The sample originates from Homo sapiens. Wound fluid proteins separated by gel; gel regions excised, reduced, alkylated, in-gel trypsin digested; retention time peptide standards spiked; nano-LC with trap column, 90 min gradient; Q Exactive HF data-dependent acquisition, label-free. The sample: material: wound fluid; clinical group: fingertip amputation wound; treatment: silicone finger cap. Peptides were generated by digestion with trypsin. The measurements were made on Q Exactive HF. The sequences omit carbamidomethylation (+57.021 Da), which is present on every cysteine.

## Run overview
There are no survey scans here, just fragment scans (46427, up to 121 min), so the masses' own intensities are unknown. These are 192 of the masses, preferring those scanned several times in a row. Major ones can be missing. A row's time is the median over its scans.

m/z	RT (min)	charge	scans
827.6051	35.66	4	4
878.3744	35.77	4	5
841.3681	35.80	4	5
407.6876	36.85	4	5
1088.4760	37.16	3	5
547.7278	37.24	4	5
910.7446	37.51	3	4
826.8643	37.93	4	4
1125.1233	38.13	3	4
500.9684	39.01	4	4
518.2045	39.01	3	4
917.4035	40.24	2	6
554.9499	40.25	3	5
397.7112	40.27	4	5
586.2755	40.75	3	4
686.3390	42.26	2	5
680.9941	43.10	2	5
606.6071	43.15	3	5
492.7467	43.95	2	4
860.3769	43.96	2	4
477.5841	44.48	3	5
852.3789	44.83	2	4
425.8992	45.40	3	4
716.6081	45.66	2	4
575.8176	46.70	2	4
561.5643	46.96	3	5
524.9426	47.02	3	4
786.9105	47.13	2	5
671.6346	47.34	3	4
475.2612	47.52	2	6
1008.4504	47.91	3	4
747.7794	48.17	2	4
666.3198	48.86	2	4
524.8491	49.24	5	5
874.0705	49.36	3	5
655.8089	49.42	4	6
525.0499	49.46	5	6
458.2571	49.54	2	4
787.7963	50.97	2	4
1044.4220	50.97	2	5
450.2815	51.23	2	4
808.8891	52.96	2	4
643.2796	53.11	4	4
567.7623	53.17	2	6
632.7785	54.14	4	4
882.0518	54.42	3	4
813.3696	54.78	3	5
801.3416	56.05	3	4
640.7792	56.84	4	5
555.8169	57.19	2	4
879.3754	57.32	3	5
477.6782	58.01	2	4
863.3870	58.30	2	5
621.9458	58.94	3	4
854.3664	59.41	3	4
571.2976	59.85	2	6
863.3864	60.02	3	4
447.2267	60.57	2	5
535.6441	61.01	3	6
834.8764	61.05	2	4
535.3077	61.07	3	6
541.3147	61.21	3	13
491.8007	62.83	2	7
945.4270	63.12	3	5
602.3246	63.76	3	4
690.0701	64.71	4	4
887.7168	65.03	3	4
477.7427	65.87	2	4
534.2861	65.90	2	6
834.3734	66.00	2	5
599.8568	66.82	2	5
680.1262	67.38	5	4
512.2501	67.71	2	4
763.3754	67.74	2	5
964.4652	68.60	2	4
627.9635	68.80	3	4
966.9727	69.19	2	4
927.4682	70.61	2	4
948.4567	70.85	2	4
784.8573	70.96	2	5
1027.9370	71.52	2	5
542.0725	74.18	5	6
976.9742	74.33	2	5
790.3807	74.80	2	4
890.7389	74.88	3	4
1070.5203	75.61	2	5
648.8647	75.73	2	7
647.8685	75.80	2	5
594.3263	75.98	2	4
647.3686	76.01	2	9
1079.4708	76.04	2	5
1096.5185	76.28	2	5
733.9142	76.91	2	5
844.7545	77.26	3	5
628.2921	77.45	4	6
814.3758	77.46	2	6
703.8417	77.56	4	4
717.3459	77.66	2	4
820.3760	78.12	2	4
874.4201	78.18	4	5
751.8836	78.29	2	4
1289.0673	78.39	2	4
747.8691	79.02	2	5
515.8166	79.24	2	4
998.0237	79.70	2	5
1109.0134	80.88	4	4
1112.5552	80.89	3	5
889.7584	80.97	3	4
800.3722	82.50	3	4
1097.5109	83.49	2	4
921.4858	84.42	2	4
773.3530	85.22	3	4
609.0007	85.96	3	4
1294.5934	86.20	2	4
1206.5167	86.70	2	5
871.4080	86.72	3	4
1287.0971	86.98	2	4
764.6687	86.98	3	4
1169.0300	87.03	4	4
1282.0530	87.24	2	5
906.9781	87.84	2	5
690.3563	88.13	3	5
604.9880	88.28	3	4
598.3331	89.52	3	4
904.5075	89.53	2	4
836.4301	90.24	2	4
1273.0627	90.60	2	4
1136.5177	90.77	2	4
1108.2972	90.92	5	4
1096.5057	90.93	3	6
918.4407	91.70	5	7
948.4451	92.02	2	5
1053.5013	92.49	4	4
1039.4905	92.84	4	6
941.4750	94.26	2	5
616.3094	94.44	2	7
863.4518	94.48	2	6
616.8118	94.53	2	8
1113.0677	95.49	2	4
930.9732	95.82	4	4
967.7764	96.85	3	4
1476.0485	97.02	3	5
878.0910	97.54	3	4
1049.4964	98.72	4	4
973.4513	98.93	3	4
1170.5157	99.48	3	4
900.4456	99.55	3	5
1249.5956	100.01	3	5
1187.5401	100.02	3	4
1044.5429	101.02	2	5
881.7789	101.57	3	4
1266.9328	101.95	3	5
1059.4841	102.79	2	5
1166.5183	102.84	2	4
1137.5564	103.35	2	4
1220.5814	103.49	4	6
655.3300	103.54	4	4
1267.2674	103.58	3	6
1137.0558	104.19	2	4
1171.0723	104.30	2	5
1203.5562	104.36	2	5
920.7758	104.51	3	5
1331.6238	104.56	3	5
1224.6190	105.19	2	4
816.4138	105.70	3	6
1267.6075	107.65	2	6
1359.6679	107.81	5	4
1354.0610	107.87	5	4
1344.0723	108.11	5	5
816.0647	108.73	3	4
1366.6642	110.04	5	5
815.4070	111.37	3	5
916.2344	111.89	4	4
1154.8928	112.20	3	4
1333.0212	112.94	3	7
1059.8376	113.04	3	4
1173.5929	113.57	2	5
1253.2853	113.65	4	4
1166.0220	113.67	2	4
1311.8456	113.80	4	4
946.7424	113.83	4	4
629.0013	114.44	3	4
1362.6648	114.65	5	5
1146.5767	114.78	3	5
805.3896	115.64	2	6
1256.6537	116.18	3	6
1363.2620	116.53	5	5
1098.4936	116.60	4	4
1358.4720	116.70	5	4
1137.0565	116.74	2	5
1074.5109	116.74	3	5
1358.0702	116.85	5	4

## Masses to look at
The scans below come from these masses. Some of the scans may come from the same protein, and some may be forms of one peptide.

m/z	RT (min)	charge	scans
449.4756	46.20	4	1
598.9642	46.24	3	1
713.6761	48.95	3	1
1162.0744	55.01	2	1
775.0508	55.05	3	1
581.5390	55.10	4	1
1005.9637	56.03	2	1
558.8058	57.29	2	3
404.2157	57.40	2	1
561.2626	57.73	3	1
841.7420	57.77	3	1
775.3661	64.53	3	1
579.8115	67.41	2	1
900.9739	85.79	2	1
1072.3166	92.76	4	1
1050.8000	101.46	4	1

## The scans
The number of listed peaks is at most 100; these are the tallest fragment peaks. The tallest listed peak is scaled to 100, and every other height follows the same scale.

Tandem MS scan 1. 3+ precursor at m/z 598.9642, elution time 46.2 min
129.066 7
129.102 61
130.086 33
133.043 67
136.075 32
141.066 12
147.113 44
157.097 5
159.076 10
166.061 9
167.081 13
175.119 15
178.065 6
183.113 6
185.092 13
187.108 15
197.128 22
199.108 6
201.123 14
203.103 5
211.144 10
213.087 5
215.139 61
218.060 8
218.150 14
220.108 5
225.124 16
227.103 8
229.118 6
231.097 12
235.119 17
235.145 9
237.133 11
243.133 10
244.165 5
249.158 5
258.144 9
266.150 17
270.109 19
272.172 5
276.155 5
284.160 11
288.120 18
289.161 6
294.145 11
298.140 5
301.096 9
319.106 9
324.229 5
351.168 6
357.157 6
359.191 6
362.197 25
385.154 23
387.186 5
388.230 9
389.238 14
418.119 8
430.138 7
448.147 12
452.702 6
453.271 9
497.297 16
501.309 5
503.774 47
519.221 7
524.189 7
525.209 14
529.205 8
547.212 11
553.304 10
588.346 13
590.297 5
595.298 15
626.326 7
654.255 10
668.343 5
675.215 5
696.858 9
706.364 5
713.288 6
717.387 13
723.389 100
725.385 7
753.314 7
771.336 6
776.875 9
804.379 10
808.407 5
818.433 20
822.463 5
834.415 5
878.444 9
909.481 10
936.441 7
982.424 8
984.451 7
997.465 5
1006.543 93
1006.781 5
Interpreted peaks: 147.113: y1 +K | 497.297: y4 +HGR | 626.326: y5 +E | 723.389: y6 +P | 362.197: y6(2+) | 822.463: y7 +V | 909.481: y8 +S | 1006.543: y9 +P | 503.774: y9(2+) | 553.304: y10(2+) +V | 668.343: y12(2+) +TE | 696.858: y13(2+) +G | 776.875: y14(2+) +C | 243.133: b2 +EL | 129.102: y1-H2O | 130.086: y1-NH3 | 706.364: y6-NH3 | 225.124: b2-H2O | 385.154: b3-H2O | 771.336: b7-H2O | 215.139: a2 | 266.150: internal VPS-H2O | 270.109: internal GTE-H2O | 284.160: internal VPS | 288.120: internal GTE | 301.096: internal CGT-H2O | 319.106: internal CGT | 387.186: internal GTEV | 448.147: internal CGTE | 133.043: Imm-C(cam)
Putative IDs:
1. ELCGTEVPSVPEHGRK (prob. 0.99)
From: Alpha-2-macroglobulin (A2M, P01023)

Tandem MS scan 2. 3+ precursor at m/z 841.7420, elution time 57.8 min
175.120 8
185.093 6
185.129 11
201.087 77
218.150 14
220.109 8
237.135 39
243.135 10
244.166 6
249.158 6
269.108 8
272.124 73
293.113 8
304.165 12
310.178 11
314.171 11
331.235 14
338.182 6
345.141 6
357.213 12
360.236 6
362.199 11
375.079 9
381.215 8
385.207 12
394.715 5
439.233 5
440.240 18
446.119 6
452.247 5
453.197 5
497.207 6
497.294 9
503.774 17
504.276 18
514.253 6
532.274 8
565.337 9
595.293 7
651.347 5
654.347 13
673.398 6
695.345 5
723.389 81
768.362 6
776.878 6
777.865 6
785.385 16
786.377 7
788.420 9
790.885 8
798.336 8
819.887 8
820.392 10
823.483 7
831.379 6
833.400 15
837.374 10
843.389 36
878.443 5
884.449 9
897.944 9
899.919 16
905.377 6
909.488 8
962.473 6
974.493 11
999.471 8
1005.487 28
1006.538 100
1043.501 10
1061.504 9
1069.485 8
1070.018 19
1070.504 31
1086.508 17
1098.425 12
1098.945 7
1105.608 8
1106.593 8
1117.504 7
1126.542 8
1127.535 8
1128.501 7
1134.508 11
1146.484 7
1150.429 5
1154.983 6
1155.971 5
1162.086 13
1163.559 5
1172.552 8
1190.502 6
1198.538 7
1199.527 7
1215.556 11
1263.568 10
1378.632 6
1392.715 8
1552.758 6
Against scan 1, the neutral mass is about 728.33 Da heavier. Recurring here: scan 1's y4, y6, y6(2+), y8, y9, y9(2+) and y14(2+).
Interpreted peaks: 360.236: y3 +GRK | 497.294: y4 +H | 723.389: y6 +PE | 362.199: y6(2+) | 909.488: y8 +SV | 1006.538: y9 +P | 503.774: y9(2+) | 1105.608: y10 +V | 1392.715: y13 +GTE | 1552.758: y14 +C | 776.878: y14(2+) | 897.944: y16(2+) +EL | 1005.487: y18(2+) +SQ | 1070.018: y19(2+) +E | 1126.542: y20(2+) +L | 201.087: b2 +AE | 272.124: b3 +A | 385.207: b4 +L | 514.253: b5 +E | 768.362: y14-NH3(2+) | 1061.504: y19-NH3(2+) | 357.213: a4 | 185.093: internal PS | 185.129: internal AL | 243.135: internal LE | 314.171: internal EAL | 345.141: internal ESQ | 381.215: internal PSVP | 504.276: y9(2+) 13C
Putative IDs:
1. AEALESQELCGTEVPSVPEHGRK (prob. 0.99)
From: Alpha-2-macroglobulin (A2M, P01023)

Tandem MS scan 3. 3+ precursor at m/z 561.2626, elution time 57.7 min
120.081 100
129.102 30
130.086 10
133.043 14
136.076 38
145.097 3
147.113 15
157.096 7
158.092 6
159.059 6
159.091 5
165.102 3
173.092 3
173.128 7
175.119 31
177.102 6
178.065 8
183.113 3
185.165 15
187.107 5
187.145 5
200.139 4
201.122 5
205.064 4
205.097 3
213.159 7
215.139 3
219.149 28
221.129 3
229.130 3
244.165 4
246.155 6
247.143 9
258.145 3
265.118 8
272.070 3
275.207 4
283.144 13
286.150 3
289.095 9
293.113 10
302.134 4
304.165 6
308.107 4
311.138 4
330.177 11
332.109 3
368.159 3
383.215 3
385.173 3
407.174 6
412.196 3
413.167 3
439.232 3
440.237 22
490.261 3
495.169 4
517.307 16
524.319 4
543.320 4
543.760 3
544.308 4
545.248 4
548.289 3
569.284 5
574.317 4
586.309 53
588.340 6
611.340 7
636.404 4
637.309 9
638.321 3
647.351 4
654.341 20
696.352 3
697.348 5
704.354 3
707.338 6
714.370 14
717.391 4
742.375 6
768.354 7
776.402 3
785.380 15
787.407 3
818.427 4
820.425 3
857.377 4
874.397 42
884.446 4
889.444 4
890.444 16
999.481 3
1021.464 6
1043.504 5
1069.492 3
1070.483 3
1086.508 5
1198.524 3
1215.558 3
Interpreted peaks: 175.119: y1 +R | 246.155: y2 +A | 383.215: y3 +H | 440.237: y4 +G | 654.341: y6 +GR[+0.9840] | 785.380: y7 +M | 884.446: y8 +V | 999.481: y9 +D | 1086.508: y10 +S | 543.760: y10(2+) | 1215.558: y11 +E | 157.096: b2 +VG | 304.165: b3 +F | 158.092: y1-NH3 | 229.130: y2-NH3 | 637.309: y6-NH3 | 768.354: y7-NH3 | 1069.492: y10-NH3 | 1198.524: y11-NH3 | 286.150: b3-H2O | 129.102: a2 | 302.134: internal SDV | 332.109: internal ESD | 368.159: internal GFY | 495.169: internal YESD | 120.081: Imm-F | 136.076: Imm-Y
Putative IDs:
1. VGFYESDVMGR[+0.9840]GHAR (prob. 0.90)
From: Alpha-2-macroglobulin (A2M, P01023)

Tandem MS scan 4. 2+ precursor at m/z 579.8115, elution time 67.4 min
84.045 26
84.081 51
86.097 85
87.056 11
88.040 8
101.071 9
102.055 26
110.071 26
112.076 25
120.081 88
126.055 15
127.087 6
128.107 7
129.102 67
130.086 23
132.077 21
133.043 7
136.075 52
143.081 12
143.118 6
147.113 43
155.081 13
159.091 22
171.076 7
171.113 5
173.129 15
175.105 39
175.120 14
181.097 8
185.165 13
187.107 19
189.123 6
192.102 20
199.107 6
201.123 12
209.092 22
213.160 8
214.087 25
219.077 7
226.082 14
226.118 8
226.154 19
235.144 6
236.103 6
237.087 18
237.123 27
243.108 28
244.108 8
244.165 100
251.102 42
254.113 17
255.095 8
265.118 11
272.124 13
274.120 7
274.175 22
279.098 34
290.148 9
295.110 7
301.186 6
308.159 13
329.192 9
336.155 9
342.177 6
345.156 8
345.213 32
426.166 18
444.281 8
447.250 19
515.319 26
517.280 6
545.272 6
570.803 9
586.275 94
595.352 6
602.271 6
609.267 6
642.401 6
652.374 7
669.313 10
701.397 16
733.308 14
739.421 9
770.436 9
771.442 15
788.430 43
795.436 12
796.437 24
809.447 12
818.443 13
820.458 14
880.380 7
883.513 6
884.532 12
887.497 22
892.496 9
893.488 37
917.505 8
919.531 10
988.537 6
Interpreted peaks: 147.113: y1 +K | 244.165: y2 +P | 345.213: y3 +T | 444.281: y4 +V | 515.319: y5 +A | 701.397: y6 +W | 788.430: y7 +S | 887.497: y8 +V | 988.537: y9 +T | 171.076: b1 +[+42.0106]-Q | 272.124: b2 +T | 129.102: y1-H2O | 130.086: y1-NH3 | 226.154: y2-H2O | 254.113: b2-H2O | 255.095: b2-NH3 | 143.081: a1 | 570.803: precursor-H2O(2+) | 345.156: internal SWA | 84.045: Imm-Q-NH3 | 84.081: Imm-K-NH3 | 101.071: Imm-Q | 159.091: Imm-W
Putative IDs:
1. [+42.0106]-QTVSWAVTPK (prob. 0.90)
From: Alpha-2-macroglobulin (A2M, P01023)

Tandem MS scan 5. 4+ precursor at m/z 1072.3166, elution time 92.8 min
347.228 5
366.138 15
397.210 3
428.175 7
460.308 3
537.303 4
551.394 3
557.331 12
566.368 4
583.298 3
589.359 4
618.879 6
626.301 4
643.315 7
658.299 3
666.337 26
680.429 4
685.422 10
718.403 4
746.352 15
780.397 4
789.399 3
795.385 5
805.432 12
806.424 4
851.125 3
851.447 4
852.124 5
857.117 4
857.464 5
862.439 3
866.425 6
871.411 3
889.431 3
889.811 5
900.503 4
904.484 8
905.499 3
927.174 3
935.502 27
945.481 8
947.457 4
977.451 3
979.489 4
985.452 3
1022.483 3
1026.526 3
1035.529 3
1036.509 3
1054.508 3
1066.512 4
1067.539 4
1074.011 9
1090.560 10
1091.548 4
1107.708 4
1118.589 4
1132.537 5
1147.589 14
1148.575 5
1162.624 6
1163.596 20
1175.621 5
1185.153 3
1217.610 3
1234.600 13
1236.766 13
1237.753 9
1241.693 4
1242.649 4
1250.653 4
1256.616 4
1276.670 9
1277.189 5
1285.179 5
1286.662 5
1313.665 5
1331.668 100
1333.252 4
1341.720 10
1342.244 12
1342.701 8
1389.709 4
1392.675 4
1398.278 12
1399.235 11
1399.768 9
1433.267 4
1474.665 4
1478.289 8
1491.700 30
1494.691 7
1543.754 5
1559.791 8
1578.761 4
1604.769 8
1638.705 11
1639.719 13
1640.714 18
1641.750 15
Interpreted peaks: 347.228: y3 +SLK | 460.308: y4 +L | 589.359: y5 +E | 718.403: y6 +E | 805.432: y7 +S | 904.484: y8 +V | 1090.560: y10 +GE | 1147.589: y11 +G | 1234.600: y12 +S | 1331.668: y13 +P | 666.337: y13(2+) | 1491.700: y14 +C | 746.352: y14(2+) | 1604.769: y15 +L | 557.331: b5 | 685.422: b6 +K | 1107.708: b10 | 1236.766: b11 +E | 618.879: b11(2+) | 1241.693: b22(2+) | 1285.179: b23(2+) +S | 857.117: b23(3+) | 1341.720: b24(2+) +L | 1398.278: b25(2+) +L | 1478.289: b26(2+) +C | 1217.610: y12-NH3 | 1313.665: y13-H2O | 1474.665: y14-NH3 | 1276.670: b23-NH3(2+) | 397.210: internal PEGL | 428.175: internal PSGGE
Putative IDs:
1. KDTVIKPLLVEPEGLEKETTFNSLLCPSGGEVSEELSLK (prob. 0.90)
From: Alpha-2-macroglobulin (A2M, P01023)

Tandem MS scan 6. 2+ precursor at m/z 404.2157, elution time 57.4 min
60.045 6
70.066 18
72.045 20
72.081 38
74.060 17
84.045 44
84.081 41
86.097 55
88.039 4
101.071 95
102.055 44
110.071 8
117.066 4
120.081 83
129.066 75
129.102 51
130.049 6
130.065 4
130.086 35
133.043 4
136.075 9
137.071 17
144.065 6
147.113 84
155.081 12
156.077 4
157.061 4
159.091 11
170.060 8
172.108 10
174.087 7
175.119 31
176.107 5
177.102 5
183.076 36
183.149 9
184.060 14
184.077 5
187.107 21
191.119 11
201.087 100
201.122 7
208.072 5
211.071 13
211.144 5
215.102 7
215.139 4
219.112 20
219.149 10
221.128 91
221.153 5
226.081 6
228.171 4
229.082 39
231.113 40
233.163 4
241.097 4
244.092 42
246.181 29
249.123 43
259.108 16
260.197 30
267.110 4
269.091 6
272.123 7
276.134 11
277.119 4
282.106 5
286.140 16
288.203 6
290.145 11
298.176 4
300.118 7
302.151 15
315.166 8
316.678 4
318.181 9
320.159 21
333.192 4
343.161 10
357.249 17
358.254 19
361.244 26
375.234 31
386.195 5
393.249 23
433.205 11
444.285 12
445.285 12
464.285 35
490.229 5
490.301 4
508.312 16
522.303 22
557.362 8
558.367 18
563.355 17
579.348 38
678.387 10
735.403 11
Interpreted peaks: 147.113: y1 +K | 260.197: y2 +L | 361.244: y3 +T | 508.312: y4 +F | 579.348: y5 +A | 229.082: b2 +[+42.0106]-GE | 300.118: b3 +A | 129.102: y1-H2O | 130.086: y1-NH3 | 490.301: y4-H2O | 211.071: b2-H2O | 282.106: b3-H2O | 72.045: a1 | 201.087: a2 | 272.123: a3 | 302.151: internal AFT-H2O | 320.159: internal AFT | 74.060: Imm-T | 84.045: Imm-E-H2O | 84.081: Imm-K-NH3 | 86.097: Imm-L/I | 102.055: Imm-E | 120.081: Imm-F
Putative IDs:
1. [+42.0106]-GEAFTLK (prob. 0.75)
From: Alpha-2-macroglobulin (A2M, P01023), if the peptide is right

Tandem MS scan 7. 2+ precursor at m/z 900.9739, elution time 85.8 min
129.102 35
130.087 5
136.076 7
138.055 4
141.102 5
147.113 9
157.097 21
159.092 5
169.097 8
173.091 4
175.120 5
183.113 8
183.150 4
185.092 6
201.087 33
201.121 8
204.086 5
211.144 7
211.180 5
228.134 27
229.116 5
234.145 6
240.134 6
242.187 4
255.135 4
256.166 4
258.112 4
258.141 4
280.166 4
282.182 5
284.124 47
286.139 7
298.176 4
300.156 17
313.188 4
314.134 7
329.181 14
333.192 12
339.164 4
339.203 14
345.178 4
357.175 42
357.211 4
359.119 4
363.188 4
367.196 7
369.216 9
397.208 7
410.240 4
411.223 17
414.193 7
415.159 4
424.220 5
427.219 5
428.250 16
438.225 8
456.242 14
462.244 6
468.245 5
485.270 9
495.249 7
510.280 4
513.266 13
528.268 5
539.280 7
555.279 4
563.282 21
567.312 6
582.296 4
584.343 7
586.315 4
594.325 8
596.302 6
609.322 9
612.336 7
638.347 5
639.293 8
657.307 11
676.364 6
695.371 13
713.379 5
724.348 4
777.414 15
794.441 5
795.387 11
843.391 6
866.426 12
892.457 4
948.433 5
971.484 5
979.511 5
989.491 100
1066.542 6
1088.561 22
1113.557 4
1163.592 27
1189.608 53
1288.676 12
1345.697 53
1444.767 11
Interpreted peaks: 147.113: y1 +K | 333.192: y2 +W | 563.282: y4 +TE | 676.364: y5 +I | 777.414: y6 +T | 989.491: y8 +PD | 495.249: y8(2+) | 1088.561: y9 +V | 1189.608: y10 +T | 1288.676: y11 +V | 1345.697: y12 +G | 1444.767: y13 +V | 157.097: b2 +GV | 228.134: b3 +A | 357.175: b4 +E | 456.242: b5 +V | 513.266: b6 +G | 612.336: b7 +V | 713.379: b8 +T | 130.087: y1-NH3 | 971.484: y8-H2O | 339.164: b4-H2O | 594.325: b7-H2O | 695.371: b8-H2O | 794.441: b9-H2O | 129.102: a2 | 329.181: a4 | 428.250: a5 | 485.270: a6 | 584.343: a7 | 173.091: internal AE-CO | 183.113: internal VT-H2O | 201.087: internal AE | 201.121: internal VT | 229.116: internal EV | 256.166: internal VGV | 280.166: internal TVP-H2O | 286.139: internal EVG | 298.176: internal TVP | 300.156: internal VAE | 314.134: internal PDT | 357.211: internal VGVT | 427.219: internal PDTI | 528.268: internal PDTIT | 657.307: internal PDTITE | 159.092: Imm-W
Putative IDs:
1. GVAEVGVTVPDTITEWK (prob. 0.99)
From: Alpha-2-macroglobulin (A2M, P01023) (or a close relative)

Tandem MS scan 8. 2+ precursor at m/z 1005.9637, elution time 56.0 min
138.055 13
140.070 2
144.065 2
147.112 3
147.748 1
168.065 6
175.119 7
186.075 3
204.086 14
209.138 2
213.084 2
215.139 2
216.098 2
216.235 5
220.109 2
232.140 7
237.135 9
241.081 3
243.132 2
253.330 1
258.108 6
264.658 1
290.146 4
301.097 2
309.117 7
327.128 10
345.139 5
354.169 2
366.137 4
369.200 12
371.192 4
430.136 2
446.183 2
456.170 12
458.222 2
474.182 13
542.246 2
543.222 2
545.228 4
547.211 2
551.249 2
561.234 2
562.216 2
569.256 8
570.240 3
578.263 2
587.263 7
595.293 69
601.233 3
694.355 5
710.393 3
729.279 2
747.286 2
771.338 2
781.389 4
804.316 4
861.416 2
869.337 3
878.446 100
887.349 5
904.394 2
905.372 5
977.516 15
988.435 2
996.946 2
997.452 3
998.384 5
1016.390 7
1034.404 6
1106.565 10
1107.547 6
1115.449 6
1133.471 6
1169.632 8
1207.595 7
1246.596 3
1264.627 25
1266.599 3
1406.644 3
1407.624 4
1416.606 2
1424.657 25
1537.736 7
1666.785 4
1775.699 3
Interpreted peaks: 175.119: y1 +R | 232.140: y2 +G | 369.200: y3 +H | 595.293: y5 +PE | 694.355: y6 +V | 781.389: y7 +S | 878.446: y8 +P | 977.516: y9 +V | 1106.565: y10 +E | 1207.595: y11 +T | 1264.627: y12 +G | 1424.657: y13 +C | 1537.736: y14 +L | 1666.785: y15 +E | 345.139: b3 +ESQ | 474.182: b4 +E | 587.263: b5 +L | 747.286: b6 +C | 804.316: b7 +G | 905.372: b8 +T | 1034.404: b9 +E | 1133.471: b10 +V | 1416.606: b13 +PSV | 578.263: y5-NH3 | 861.416: y8-NH3 | 1246.596: y12-H2O | 1406.644: y13-H2O | 1407.624: y13-NH3 | 327.128: b3-H2O | 456.170: b4-H2O | 569.256: b5-H2O | 570.240: b5-NH3 | 729.279: b6-H2O | 887.349: b8-H2O | 1016.390: b9-H2O | 1115.449: b10-H2O | 996.946: precursor-H2O(2+) | 997.452: precursor-NH3(2+) | 215.139: internal EL-CO | 216.098: internal SQ | 243.132: internal EL | 258.108: internal QE | 371.192: internal QEL | 458.222: internal SQEL
Putative IDs:
1. ESQELCGTEVPSVPEHGR (prob. 0.98)
From: Alpha-2-macroglobulin (A2M, P01023)

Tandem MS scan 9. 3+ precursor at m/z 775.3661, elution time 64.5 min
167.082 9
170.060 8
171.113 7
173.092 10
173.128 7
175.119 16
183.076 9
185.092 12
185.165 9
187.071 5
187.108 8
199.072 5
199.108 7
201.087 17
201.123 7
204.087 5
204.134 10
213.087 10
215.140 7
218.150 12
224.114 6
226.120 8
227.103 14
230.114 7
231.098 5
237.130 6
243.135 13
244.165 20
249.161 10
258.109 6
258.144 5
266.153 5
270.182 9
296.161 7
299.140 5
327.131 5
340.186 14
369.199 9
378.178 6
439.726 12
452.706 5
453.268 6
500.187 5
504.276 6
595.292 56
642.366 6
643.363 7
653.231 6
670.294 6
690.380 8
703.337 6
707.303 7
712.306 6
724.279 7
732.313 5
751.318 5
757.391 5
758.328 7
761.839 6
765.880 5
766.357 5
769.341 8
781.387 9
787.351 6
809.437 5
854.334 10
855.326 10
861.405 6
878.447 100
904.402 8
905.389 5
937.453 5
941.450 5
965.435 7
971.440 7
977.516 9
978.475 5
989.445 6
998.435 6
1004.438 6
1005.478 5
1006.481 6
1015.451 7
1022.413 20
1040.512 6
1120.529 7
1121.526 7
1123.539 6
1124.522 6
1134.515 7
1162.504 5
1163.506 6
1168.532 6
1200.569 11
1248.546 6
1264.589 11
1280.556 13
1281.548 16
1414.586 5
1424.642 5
Against scan 8, this peptide measures about 313.16 Da heavier. Recurring here: that scan's y1, y3, y5, y7, y8, y9 and y13. Moved by the same mass: scan 8's b4 to 787.351 (b7 here).
Interpreted peaks: 175.119: y1 +R | 369.199: y3 +HG | 595.292: y5 +PE | 781.387: y7 +SV | 878.447: y8 +P | 439.726: y8(2+) | 977.516: y9 +V | 1424.642: y13 | 941.450: y17(2+) | 201.087: b2 +EA | 787.351: b7 | 183.076: b2-H2O | 296.161: b3-H2O | 769.341: b7-H2O | 173.092: a2
Putative IDs:
1. EALESQELCGTEVPSVPEHGR (prob. 0.99)
From: Alpha-2-macroglobulin (A2M, P01023)

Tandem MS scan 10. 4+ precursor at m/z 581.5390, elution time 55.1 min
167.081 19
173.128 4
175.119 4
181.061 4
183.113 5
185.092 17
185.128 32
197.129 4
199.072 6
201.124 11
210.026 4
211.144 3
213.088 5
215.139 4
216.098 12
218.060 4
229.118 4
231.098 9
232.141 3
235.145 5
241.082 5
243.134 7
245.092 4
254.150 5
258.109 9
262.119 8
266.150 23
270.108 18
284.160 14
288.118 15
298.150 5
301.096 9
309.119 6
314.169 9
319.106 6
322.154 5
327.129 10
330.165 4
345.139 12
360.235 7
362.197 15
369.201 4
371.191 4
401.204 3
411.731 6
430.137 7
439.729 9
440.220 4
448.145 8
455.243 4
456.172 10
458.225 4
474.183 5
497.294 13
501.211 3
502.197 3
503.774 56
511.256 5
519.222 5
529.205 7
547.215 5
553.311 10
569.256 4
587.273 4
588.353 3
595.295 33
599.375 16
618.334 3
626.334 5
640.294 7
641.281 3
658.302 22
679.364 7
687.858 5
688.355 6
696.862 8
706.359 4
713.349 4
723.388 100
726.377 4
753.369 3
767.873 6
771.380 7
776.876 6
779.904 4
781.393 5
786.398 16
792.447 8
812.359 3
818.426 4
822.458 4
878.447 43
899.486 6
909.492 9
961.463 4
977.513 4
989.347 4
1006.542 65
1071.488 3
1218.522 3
Relative to scan 2, this peptide measures about 200.08 Da lighter. Shared peaks include that scan's y3, y4, y6, y6(2+), y8, y9, y9(2+) and y14(2+). Shifted by that mass: that scan's b4 to 185.128 (b2 here), b5 to 314.169 (b3 here).
Interpreted peaks: 360.235: y3 +GRK | 497.294: y4 +H | 626.334: y5 +E | 723.388: y6 +P | 362.197: y6(2+) | 822.458: y7 +V | 411.731: y7(2+) | 909.492: y8 +S | 455.243: y8(2+) | 1006.542: y9 +P | 503.774: y9(2+) | 553.311: y10(2+) +V | 696.862: y13(2+) +GTE | 776.876: y14(2+) +C | 185.128: b2 +AL | 314.169: b3 +E | 401.204: b4 +S | 658.302: b6 +QE | 771.380: b7 +L | 1218.522: b11 | 706.359: y6-NH3 | 687.858: y13-H2O(2+) | 688.355: y13-NH3(2+) | 767.873: y14-H2O(2+) | 511.256: b5-H2O | 640.294: b6-H2O | 641.281: b6-NH3 | 753.369: b7-H2O | 1071.488: b10-H2O | 167.081: internal PS-H2O | 185.092: internal PS | 197.129: internal VP | 201.124: internal EV-CO | 213.088: internal TE-H2O | 215.139: internal LE-CO | 216.098: internal SQ | 218.060: internal CG | 229.118: internal EV | 231.098: internal TE | 243.134: internal LE | 258.109: internal QE | 266.150: internal VPS-H2O | 270.108: internal GTE-H2O | 284.160: internal VPS | 288.118: internal GTE | 301.096: internal CGT-H2O | 319.106: internal CGT | 327.129: internal ESQ-H2O | 330.165: internal LES | 345.139: internal ESQ | 371.191: internal QEL | 458.225: internal LESQ | 474.183: internal ESQE
Putative IDs:
1. ALESQELCGTEVPSVPEHGRK (prob. 0.99)
From: Alpha-2-macroglobulin (A2M, P01023)

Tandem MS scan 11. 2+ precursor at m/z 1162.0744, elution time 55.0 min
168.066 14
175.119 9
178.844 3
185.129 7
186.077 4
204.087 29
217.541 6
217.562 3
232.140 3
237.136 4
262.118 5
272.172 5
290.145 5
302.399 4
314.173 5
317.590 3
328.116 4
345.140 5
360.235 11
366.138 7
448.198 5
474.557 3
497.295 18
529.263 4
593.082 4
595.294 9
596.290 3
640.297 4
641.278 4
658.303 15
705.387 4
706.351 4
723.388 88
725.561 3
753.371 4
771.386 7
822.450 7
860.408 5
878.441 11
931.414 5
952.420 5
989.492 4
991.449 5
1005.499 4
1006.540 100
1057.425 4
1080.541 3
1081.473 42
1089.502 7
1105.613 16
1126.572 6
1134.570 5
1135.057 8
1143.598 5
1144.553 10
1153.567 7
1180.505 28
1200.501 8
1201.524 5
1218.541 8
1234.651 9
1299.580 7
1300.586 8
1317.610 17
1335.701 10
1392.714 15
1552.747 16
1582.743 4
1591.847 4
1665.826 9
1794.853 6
The same neutral mass as scan 10, in a different charge state and at about the same time. Recurring here: that scan's b6, b7, b11, y3, y4, y6, y7 and y9.
Interpreted peaks: 360.235: y3 +GRK | 497.295: y4 +H | 723.388: y6 +PE | 822.450: y7 +V | 1006.540: y9 +PS | 1105.613: y10 +V | 1234.651: y11 +E | 1335.701: y12 +T | 1392.714: y13 +G | 1552.747: y14 +C | 1665.826: y15 +L | 1794.853: y16 +E | 1005.499: y18(2+) +SQ | 1126.572: y20(2+) +LE | 185.129: b2 +AL | 314.173: b3 +E | 529.263: b5 +SQ | 658.303: b6 +E | 771.386: b7 +L | 931.414: b8 +C | 1089.502: b10 +GT | 1218.541: b11 +E | 1317.610: b12 +V | 705.387: y6-H2O | 706.351: y6-NH3 | 640.297: b6-H2O | 641.278: b6-NH3 | 753.371: b7-H2O | 1200.501: b11-H2O | 1201.524: b11-NH3 | 1299.580: b12-H2O | 1300.586: b12-NH3 | 1582.743: b15-H2O | 1153.567: precursor-NH3(2+) | 345.140: internal ESQ
Putative IDs:
1. ALESQELCGTEVPSVPEHGRK (prob. 0.99)
From: Alpha-2-macroglobulin (A2M, P01023)

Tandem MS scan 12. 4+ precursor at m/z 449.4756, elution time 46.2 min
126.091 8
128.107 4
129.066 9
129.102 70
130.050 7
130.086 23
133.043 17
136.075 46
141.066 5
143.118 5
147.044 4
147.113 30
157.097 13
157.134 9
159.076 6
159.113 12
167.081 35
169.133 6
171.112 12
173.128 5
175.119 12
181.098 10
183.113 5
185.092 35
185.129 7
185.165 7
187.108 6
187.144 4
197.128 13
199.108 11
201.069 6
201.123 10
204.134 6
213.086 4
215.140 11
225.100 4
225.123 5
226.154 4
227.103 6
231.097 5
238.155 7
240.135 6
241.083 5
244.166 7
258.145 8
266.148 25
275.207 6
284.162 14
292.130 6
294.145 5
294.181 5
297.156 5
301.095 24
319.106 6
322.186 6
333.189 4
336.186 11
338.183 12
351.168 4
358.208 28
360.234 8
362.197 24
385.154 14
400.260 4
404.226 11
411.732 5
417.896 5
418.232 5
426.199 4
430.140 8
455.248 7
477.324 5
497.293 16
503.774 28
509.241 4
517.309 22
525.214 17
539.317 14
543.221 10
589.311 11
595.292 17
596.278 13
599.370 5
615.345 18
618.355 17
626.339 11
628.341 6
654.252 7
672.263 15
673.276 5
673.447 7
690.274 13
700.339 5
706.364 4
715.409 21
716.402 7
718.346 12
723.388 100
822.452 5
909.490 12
The same neutral mass as scan 1, at another charge and at about the same time. Recurring here: scan 1's y1, y4, y5, y6, y6(2+), y7, y8 and y9(2+).
Interpreted peaks: 147.113: y1 +K | 360.234: y3 +GR | 497.293: y4 +H | 626.339: y5 +E | 723.388: y6 +P | 362.197: y6(2+) | 822.452: y7 +V | 411.732: y7(2+) | 909.490: y8 +S | 455.248: y8(2+) | 503.774: y9(2+) +P | 336.186: y9(3+) | 690.274: b6 | 129.102: y1-H2O | 130.086: y1-NH3 | 706.364: y6-NH3 | 225.123: b2-H2O | 385.154: b3-H2O | 543.221: b5-H2O | 672.263: b6-H2O | 215.140: a2 | 266.148: internal VPS-H2O | 284.162: internal VPS | 301.095: internal CGT-H2O | 319.106: internal CGT | 133.043: Imm-C(cam)
Putative IDs:
1. ELCGTEVPSVPEHGRK (prob. 0.99)
From: Alpha-2-macroglobulin (A2M, P01023)

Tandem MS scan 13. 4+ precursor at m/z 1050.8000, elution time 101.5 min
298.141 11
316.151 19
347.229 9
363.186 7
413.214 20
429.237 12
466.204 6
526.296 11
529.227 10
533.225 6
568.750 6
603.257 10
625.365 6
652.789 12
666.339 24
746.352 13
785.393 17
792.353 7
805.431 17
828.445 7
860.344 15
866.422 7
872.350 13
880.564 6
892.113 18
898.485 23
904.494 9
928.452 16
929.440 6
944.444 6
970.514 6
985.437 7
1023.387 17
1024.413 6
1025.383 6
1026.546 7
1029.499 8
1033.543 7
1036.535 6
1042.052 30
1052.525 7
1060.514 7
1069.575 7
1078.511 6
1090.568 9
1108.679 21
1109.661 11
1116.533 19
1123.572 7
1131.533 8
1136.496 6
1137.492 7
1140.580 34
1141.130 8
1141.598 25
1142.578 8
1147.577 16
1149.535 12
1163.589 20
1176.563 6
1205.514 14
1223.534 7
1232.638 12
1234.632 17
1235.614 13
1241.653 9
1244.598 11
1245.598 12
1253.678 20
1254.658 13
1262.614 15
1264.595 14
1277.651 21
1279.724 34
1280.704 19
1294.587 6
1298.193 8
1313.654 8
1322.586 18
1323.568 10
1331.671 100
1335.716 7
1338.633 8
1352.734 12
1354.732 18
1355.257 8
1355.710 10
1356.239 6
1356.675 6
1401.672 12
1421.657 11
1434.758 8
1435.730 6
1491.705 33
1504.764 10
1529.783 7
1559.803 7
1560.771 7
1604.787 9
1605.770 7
Interpreted peaks: 347.229: y3 +SLK | 805.431: y7 | 904.494: y8 +V | 1033.543: y9 +E | 1090.568: y10 +G | 1147.577: y11 +G | 1234.632: y12 +S | 1331.671: y13 +P | 666.339: y13(2+) | 1491.705: y14 +C | 746.352: y14(2+) | 1604.787: y15 +L | 316.151: b3 +DTV | 429.237: b4 +I | 880.564: b8 | 1108.679: b10 +VE | 1141.598: b20(2+) | 828.445: b22(3+) +NS | 1355.257: b24(2+) +LL | 1313.654: y13-H2O | 298.141: b3-H2O
Putative IDs:
1. DTVIKPLLVEPEGLEK[+42.0106]ETTFNSLLCPSGGEVSEELSLK (prob. 0.35)
From: Alpha-2-macroglobulin (A2M, P01023), if the peptide is right

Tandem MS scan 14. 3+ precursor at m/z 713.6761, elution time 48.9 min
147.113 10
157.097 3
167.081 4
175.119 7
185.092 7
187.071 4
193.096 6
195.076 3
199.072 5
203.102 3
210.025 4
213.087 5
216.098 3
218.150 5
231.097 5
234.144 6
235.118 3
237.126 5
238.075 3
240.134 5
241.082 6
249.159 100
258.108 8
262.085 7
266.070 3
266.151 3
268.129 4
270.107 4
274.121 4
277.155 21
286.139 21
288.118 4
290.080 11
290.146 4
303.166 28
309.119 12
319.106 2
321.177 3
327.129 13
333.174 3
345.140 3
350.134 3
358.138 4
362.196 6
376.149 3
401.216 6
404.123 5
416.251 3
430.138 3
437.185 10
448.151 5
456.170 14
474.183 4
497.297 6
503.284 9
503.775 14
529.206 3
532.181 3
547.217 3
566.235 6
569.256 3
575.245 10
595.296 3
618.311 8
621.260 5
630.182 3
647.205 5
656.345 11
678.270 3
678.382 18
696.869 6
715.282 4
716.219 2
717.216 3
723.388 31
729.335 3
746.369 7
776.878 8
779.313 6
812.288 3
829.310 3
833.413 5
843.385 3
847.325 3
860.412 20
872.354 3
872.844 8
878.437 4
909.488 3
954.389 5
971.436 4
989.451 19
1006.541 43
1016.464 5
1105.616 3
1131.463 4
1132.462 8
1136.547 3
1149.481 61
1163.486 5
Relative to scan 8, this peptide measures about 128.09 Da heavier. Shared peaks include that scan's b3 and b4. Moved by the same mass: that scan's y3 to 497.297 (y4 here), y5 to 723.388 (y6 here), y7 to 909.488 (y8 here), y8 to 1006.541 (y9 here), y9 to 1105.616 (y10 here).
Interpreted peaks: 147.113: y1 +K | 497.297: y4 +HGR | 723.388: y6 +PE | 362.196: y6(2+) | 909.488: y8 +SV | 1006.541: y9 +P | 503.775: y9(2+) | 1105.616: y10 +V | 696.869: y13(2+) +GTE | 776.878: y14(2+) +C | 345.140: b3 +ESQ | 474.183: b4 +E | 199.072: b2-H2O | 327.129: b3-H2O | 456.170: b4-H2O | 569.256: b5-H2O | 270.107: internal GTE-H2O | 288.118: internal GTE | 319.106: internal CGT | 448.151: internal CGTE
Putative IDs:
1. ESQELCGTEVPSVPEHGRK (prob. 0.99)
From: Alpha-2-macroglobulin (A2M, P01023)

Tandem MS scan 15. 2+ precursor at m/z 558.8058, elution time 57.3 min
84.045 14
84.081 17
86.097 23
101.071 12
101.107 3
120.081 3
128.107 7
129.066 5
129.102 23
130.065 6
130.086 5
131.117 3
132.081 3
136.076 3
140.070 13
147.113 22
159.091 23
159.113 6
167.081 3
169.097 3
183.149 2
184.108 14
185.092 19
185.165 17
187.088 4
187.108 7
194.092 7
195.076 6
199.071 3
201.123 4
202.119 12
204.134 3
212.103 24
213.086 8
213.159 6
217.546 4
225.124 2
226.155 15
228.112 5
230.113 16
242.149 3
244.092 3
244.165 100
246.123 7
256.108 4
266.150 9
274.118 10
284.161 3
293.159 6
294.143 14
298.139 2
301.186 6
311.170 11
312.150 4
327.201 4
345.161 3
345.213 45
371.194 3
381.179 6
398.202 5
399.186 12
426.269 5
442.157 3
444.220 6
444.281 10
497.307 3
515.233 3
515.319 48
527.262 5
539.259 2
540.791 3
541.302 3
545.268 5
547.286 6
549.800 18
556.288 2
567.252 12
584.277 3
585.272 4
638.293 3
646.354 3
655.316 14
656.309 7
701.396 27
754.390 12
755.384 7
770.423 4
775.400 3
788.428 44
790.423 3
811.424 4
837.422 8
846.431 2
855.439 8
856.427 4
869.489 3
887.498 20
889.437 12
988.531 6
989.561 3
Against scan 4, this peptide measures about 42.01 Da lighter. The peaks in common include scan 4's y1, y2, y3, y4, y5, y6, y7 and y8. Moved by the same mass: scan 4's b2 to 230.113.
Interpreted peaks: 147.113: y1 +K | 244.165: y2 +P | 345.213: y3 +T | 444.281: y4 +V | 515.319: y5 +A | 701.396: y6 +W | 788.428: y7 +S | 887.498: y8 +V | 230.113: b2 +QT | 129.102: y1-H2O | 130.086: y1-NH3 | 226.155: y2-H2O | 327.201: y3-H2O | 426.269: y4-H2O | 497.307: y5-H2O | 770.423: y7-H2O | 869.489: y8-H2O | 212.103: b2-H2O | 213.086: b2-NH3 | 311.170: b3-H2O | 398.202: b4-H2O | 399.186: b4-NH3 | 584.277: b5-H2O | 655.316: b6-H2O | 656.309: b6-NH3 | 754.390: b7-H2O | 855.439: b8-H2O | 101.071: a1 | 202.119: a2 | 301.186: a3 | 549.800: precursor-H2O(2+) | 159.113: internal VS-CO | 169.097: internal VS-H2O | 187.108: internal VS | 201.123: internal TV | 246.123: internal SW-CO | 256.108: internal SW-H2O | 274.118: internal SW | 444.220: internal VSWA | 84.045: Imm-Q-NH3 | 84.081: Imm-K-NH3 | 101.107: Imm-K | 159.091: Imm-W
Putative IDs:
1. QTVSWAVTPK (prob. 0.99)
From: Alpha-2-macroglobulin (A2M, P01023)

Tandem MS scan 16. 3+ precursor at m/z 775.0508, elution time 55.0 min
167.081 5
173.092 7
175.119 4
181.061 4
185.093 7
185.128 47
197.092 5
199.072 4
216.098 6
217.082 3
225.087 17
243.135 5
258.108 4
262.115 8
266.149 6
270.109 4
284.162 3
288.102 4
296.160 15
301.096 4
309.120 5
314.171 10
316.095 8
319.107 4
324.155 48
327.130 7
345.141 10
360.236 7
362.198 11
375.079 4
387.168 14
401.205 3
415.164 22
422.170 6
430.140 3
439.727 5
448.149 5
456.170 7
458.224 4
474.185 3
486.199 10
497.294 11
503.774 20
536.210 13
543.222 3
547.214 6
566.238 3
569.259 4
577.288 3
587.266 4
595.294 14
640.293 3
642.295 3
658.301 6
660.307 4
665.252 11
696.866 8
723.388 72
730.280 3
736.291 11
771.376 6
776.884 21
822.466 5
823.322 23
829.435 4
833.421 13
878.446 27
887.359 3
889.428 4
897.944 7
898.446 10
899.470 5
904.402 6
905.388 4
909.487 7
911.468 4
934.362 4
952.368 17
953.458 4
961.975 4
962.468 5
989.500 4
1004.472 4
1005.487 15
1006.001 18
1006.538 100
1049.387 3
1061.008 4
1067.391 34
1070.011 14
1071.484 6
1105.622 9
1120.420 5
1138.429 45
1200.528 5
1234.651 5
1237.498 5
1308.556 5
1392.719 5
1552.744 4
The same neutral mass as scan 10, in a different charge state and at about the same time. Recurring here: scan 10's y6, y6(2+), y7, y8, y9, y9(2+), y13(2+) and y14(2+).
Interpreted peaks: 360.236: y3 +GRK | 497.294: y4 +H | 723.388: y6 +PE | 362.198: y6(2+) | 822.466: y7 +V | 909.487: y8 +S | 1006.538: y9 +P | 503.774: y9(2+) | 1105.622: y10 +V | 1234.651: y11 +E | 1392.719: y13 +GT | 696.866: y13(2+) | 1552.744: y14 +C | 776.884: y14(2+) | 833.421: y15(2+) +L | 897.944: y16(2+) +E | 961.975: y17(2+) +Q | 1005.487: y18(2+) +S | 1070.011: y19(2+) +E | 185.128: b2 +AL | 314.171: b3 +E | 401.205: b4 +S | 658.301: b6 +QE | 771.376: b7 +L | 989.500: y9-NH3 | 889.428: y16-NH3(2+) | 953.458: y17-NH3(2+) | 1061.008: y19-H2O(2+) | 296.160: b3-H2O | 640.293: b6-H2O | 1071.484: b10-H2O | 1200.528: b11-H2O | 167.081: internal PS-H2O | 185.093: internal PS | 199.072: internal ES-H2O | 216.098: internal SQ | 217.082: internal ES | 243.135: internal LE | 258.108: internal QE | 266.149: internal VPS-H2O | 284.162: internal VPS | 301.096: internal CGT-H2O | 319.107: internal CGT | 327.130: internal ESQ-H2O | 345.141: internal ESQ | 448.149: internal CGTE | 458.224: internal LESQ | 474.185: internal ESQE | 577.288: internal PEHGR | 898.446: y16(2+) 13C | 962.468: y17(2+) 13C
Putative IDs:
1. ALESQELCGTEVPSVPEHGRK (prob. 0.99)
From: Alpha-2-macroglobulin (A2M, P01023)

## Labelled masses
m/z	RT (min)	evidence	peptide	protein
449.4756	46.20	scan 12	ELCGTEVPSVPEHGRK	A2M
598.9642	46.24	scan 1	ELCGTEVPSVPEHGRK	A2M
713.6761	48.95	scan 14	ESQELCGTEVPSVPEHGRK	A2M
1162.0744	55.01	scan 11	ALESQELCGTEVPSVPEHGRK	A2M
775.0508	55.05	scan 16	ALESQELCGTEVPSVPEHGRK	A2M
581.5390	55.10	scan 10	ALESQELCGTEVPSVPEHGRK	A2M
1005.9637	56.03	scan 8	ESQELCGTEVPSVPEHGR	A2M
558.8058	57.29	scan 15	QTVSWAVTPK	A2M
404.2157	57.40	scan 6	[+42.0106]-GEAFTLK (uncertain)	A2M, if the peptide is right
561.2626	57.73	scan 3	VGFYESDVMGR[+0.9840]GHAR	A2M
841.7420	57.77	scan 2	AEALESQELCGTEVPSVPEHGRK	A2M
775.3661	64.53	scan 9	EALESQELCGTEVPSVPEHGR	A2M
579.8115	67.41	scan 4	[+42.0106]-QTVSWAVTPK	A2M
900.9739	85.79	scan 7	GVAEVGVTVPDTITEWK	A2M (or a close relative)
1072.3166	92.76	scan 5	KDTVIKPLLVEPEGLEKETTFNSLLCPSGGEVSEELSLK	A2M
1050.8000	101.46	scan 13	DTVIKPLLVEPEGLEK[+42.0106]ETTFNSLLCPSGGEVSEELSLK (only a guess)	A2M, if the peptide is right

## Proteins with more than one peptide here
- Scans 1, 2, 3, 4, 5, 7, 8, 9, 10, 11, 12, 14, 15 and 16: 10 peptides of Alpha-2-macroglobulin (A2M, P01023). These scans cover residues 705-719, 750-766, 854-863 and 874-934 of its 1474 residues. 1 of the peptides could also come from a close relative. Scans 6 and 13 may belong here too.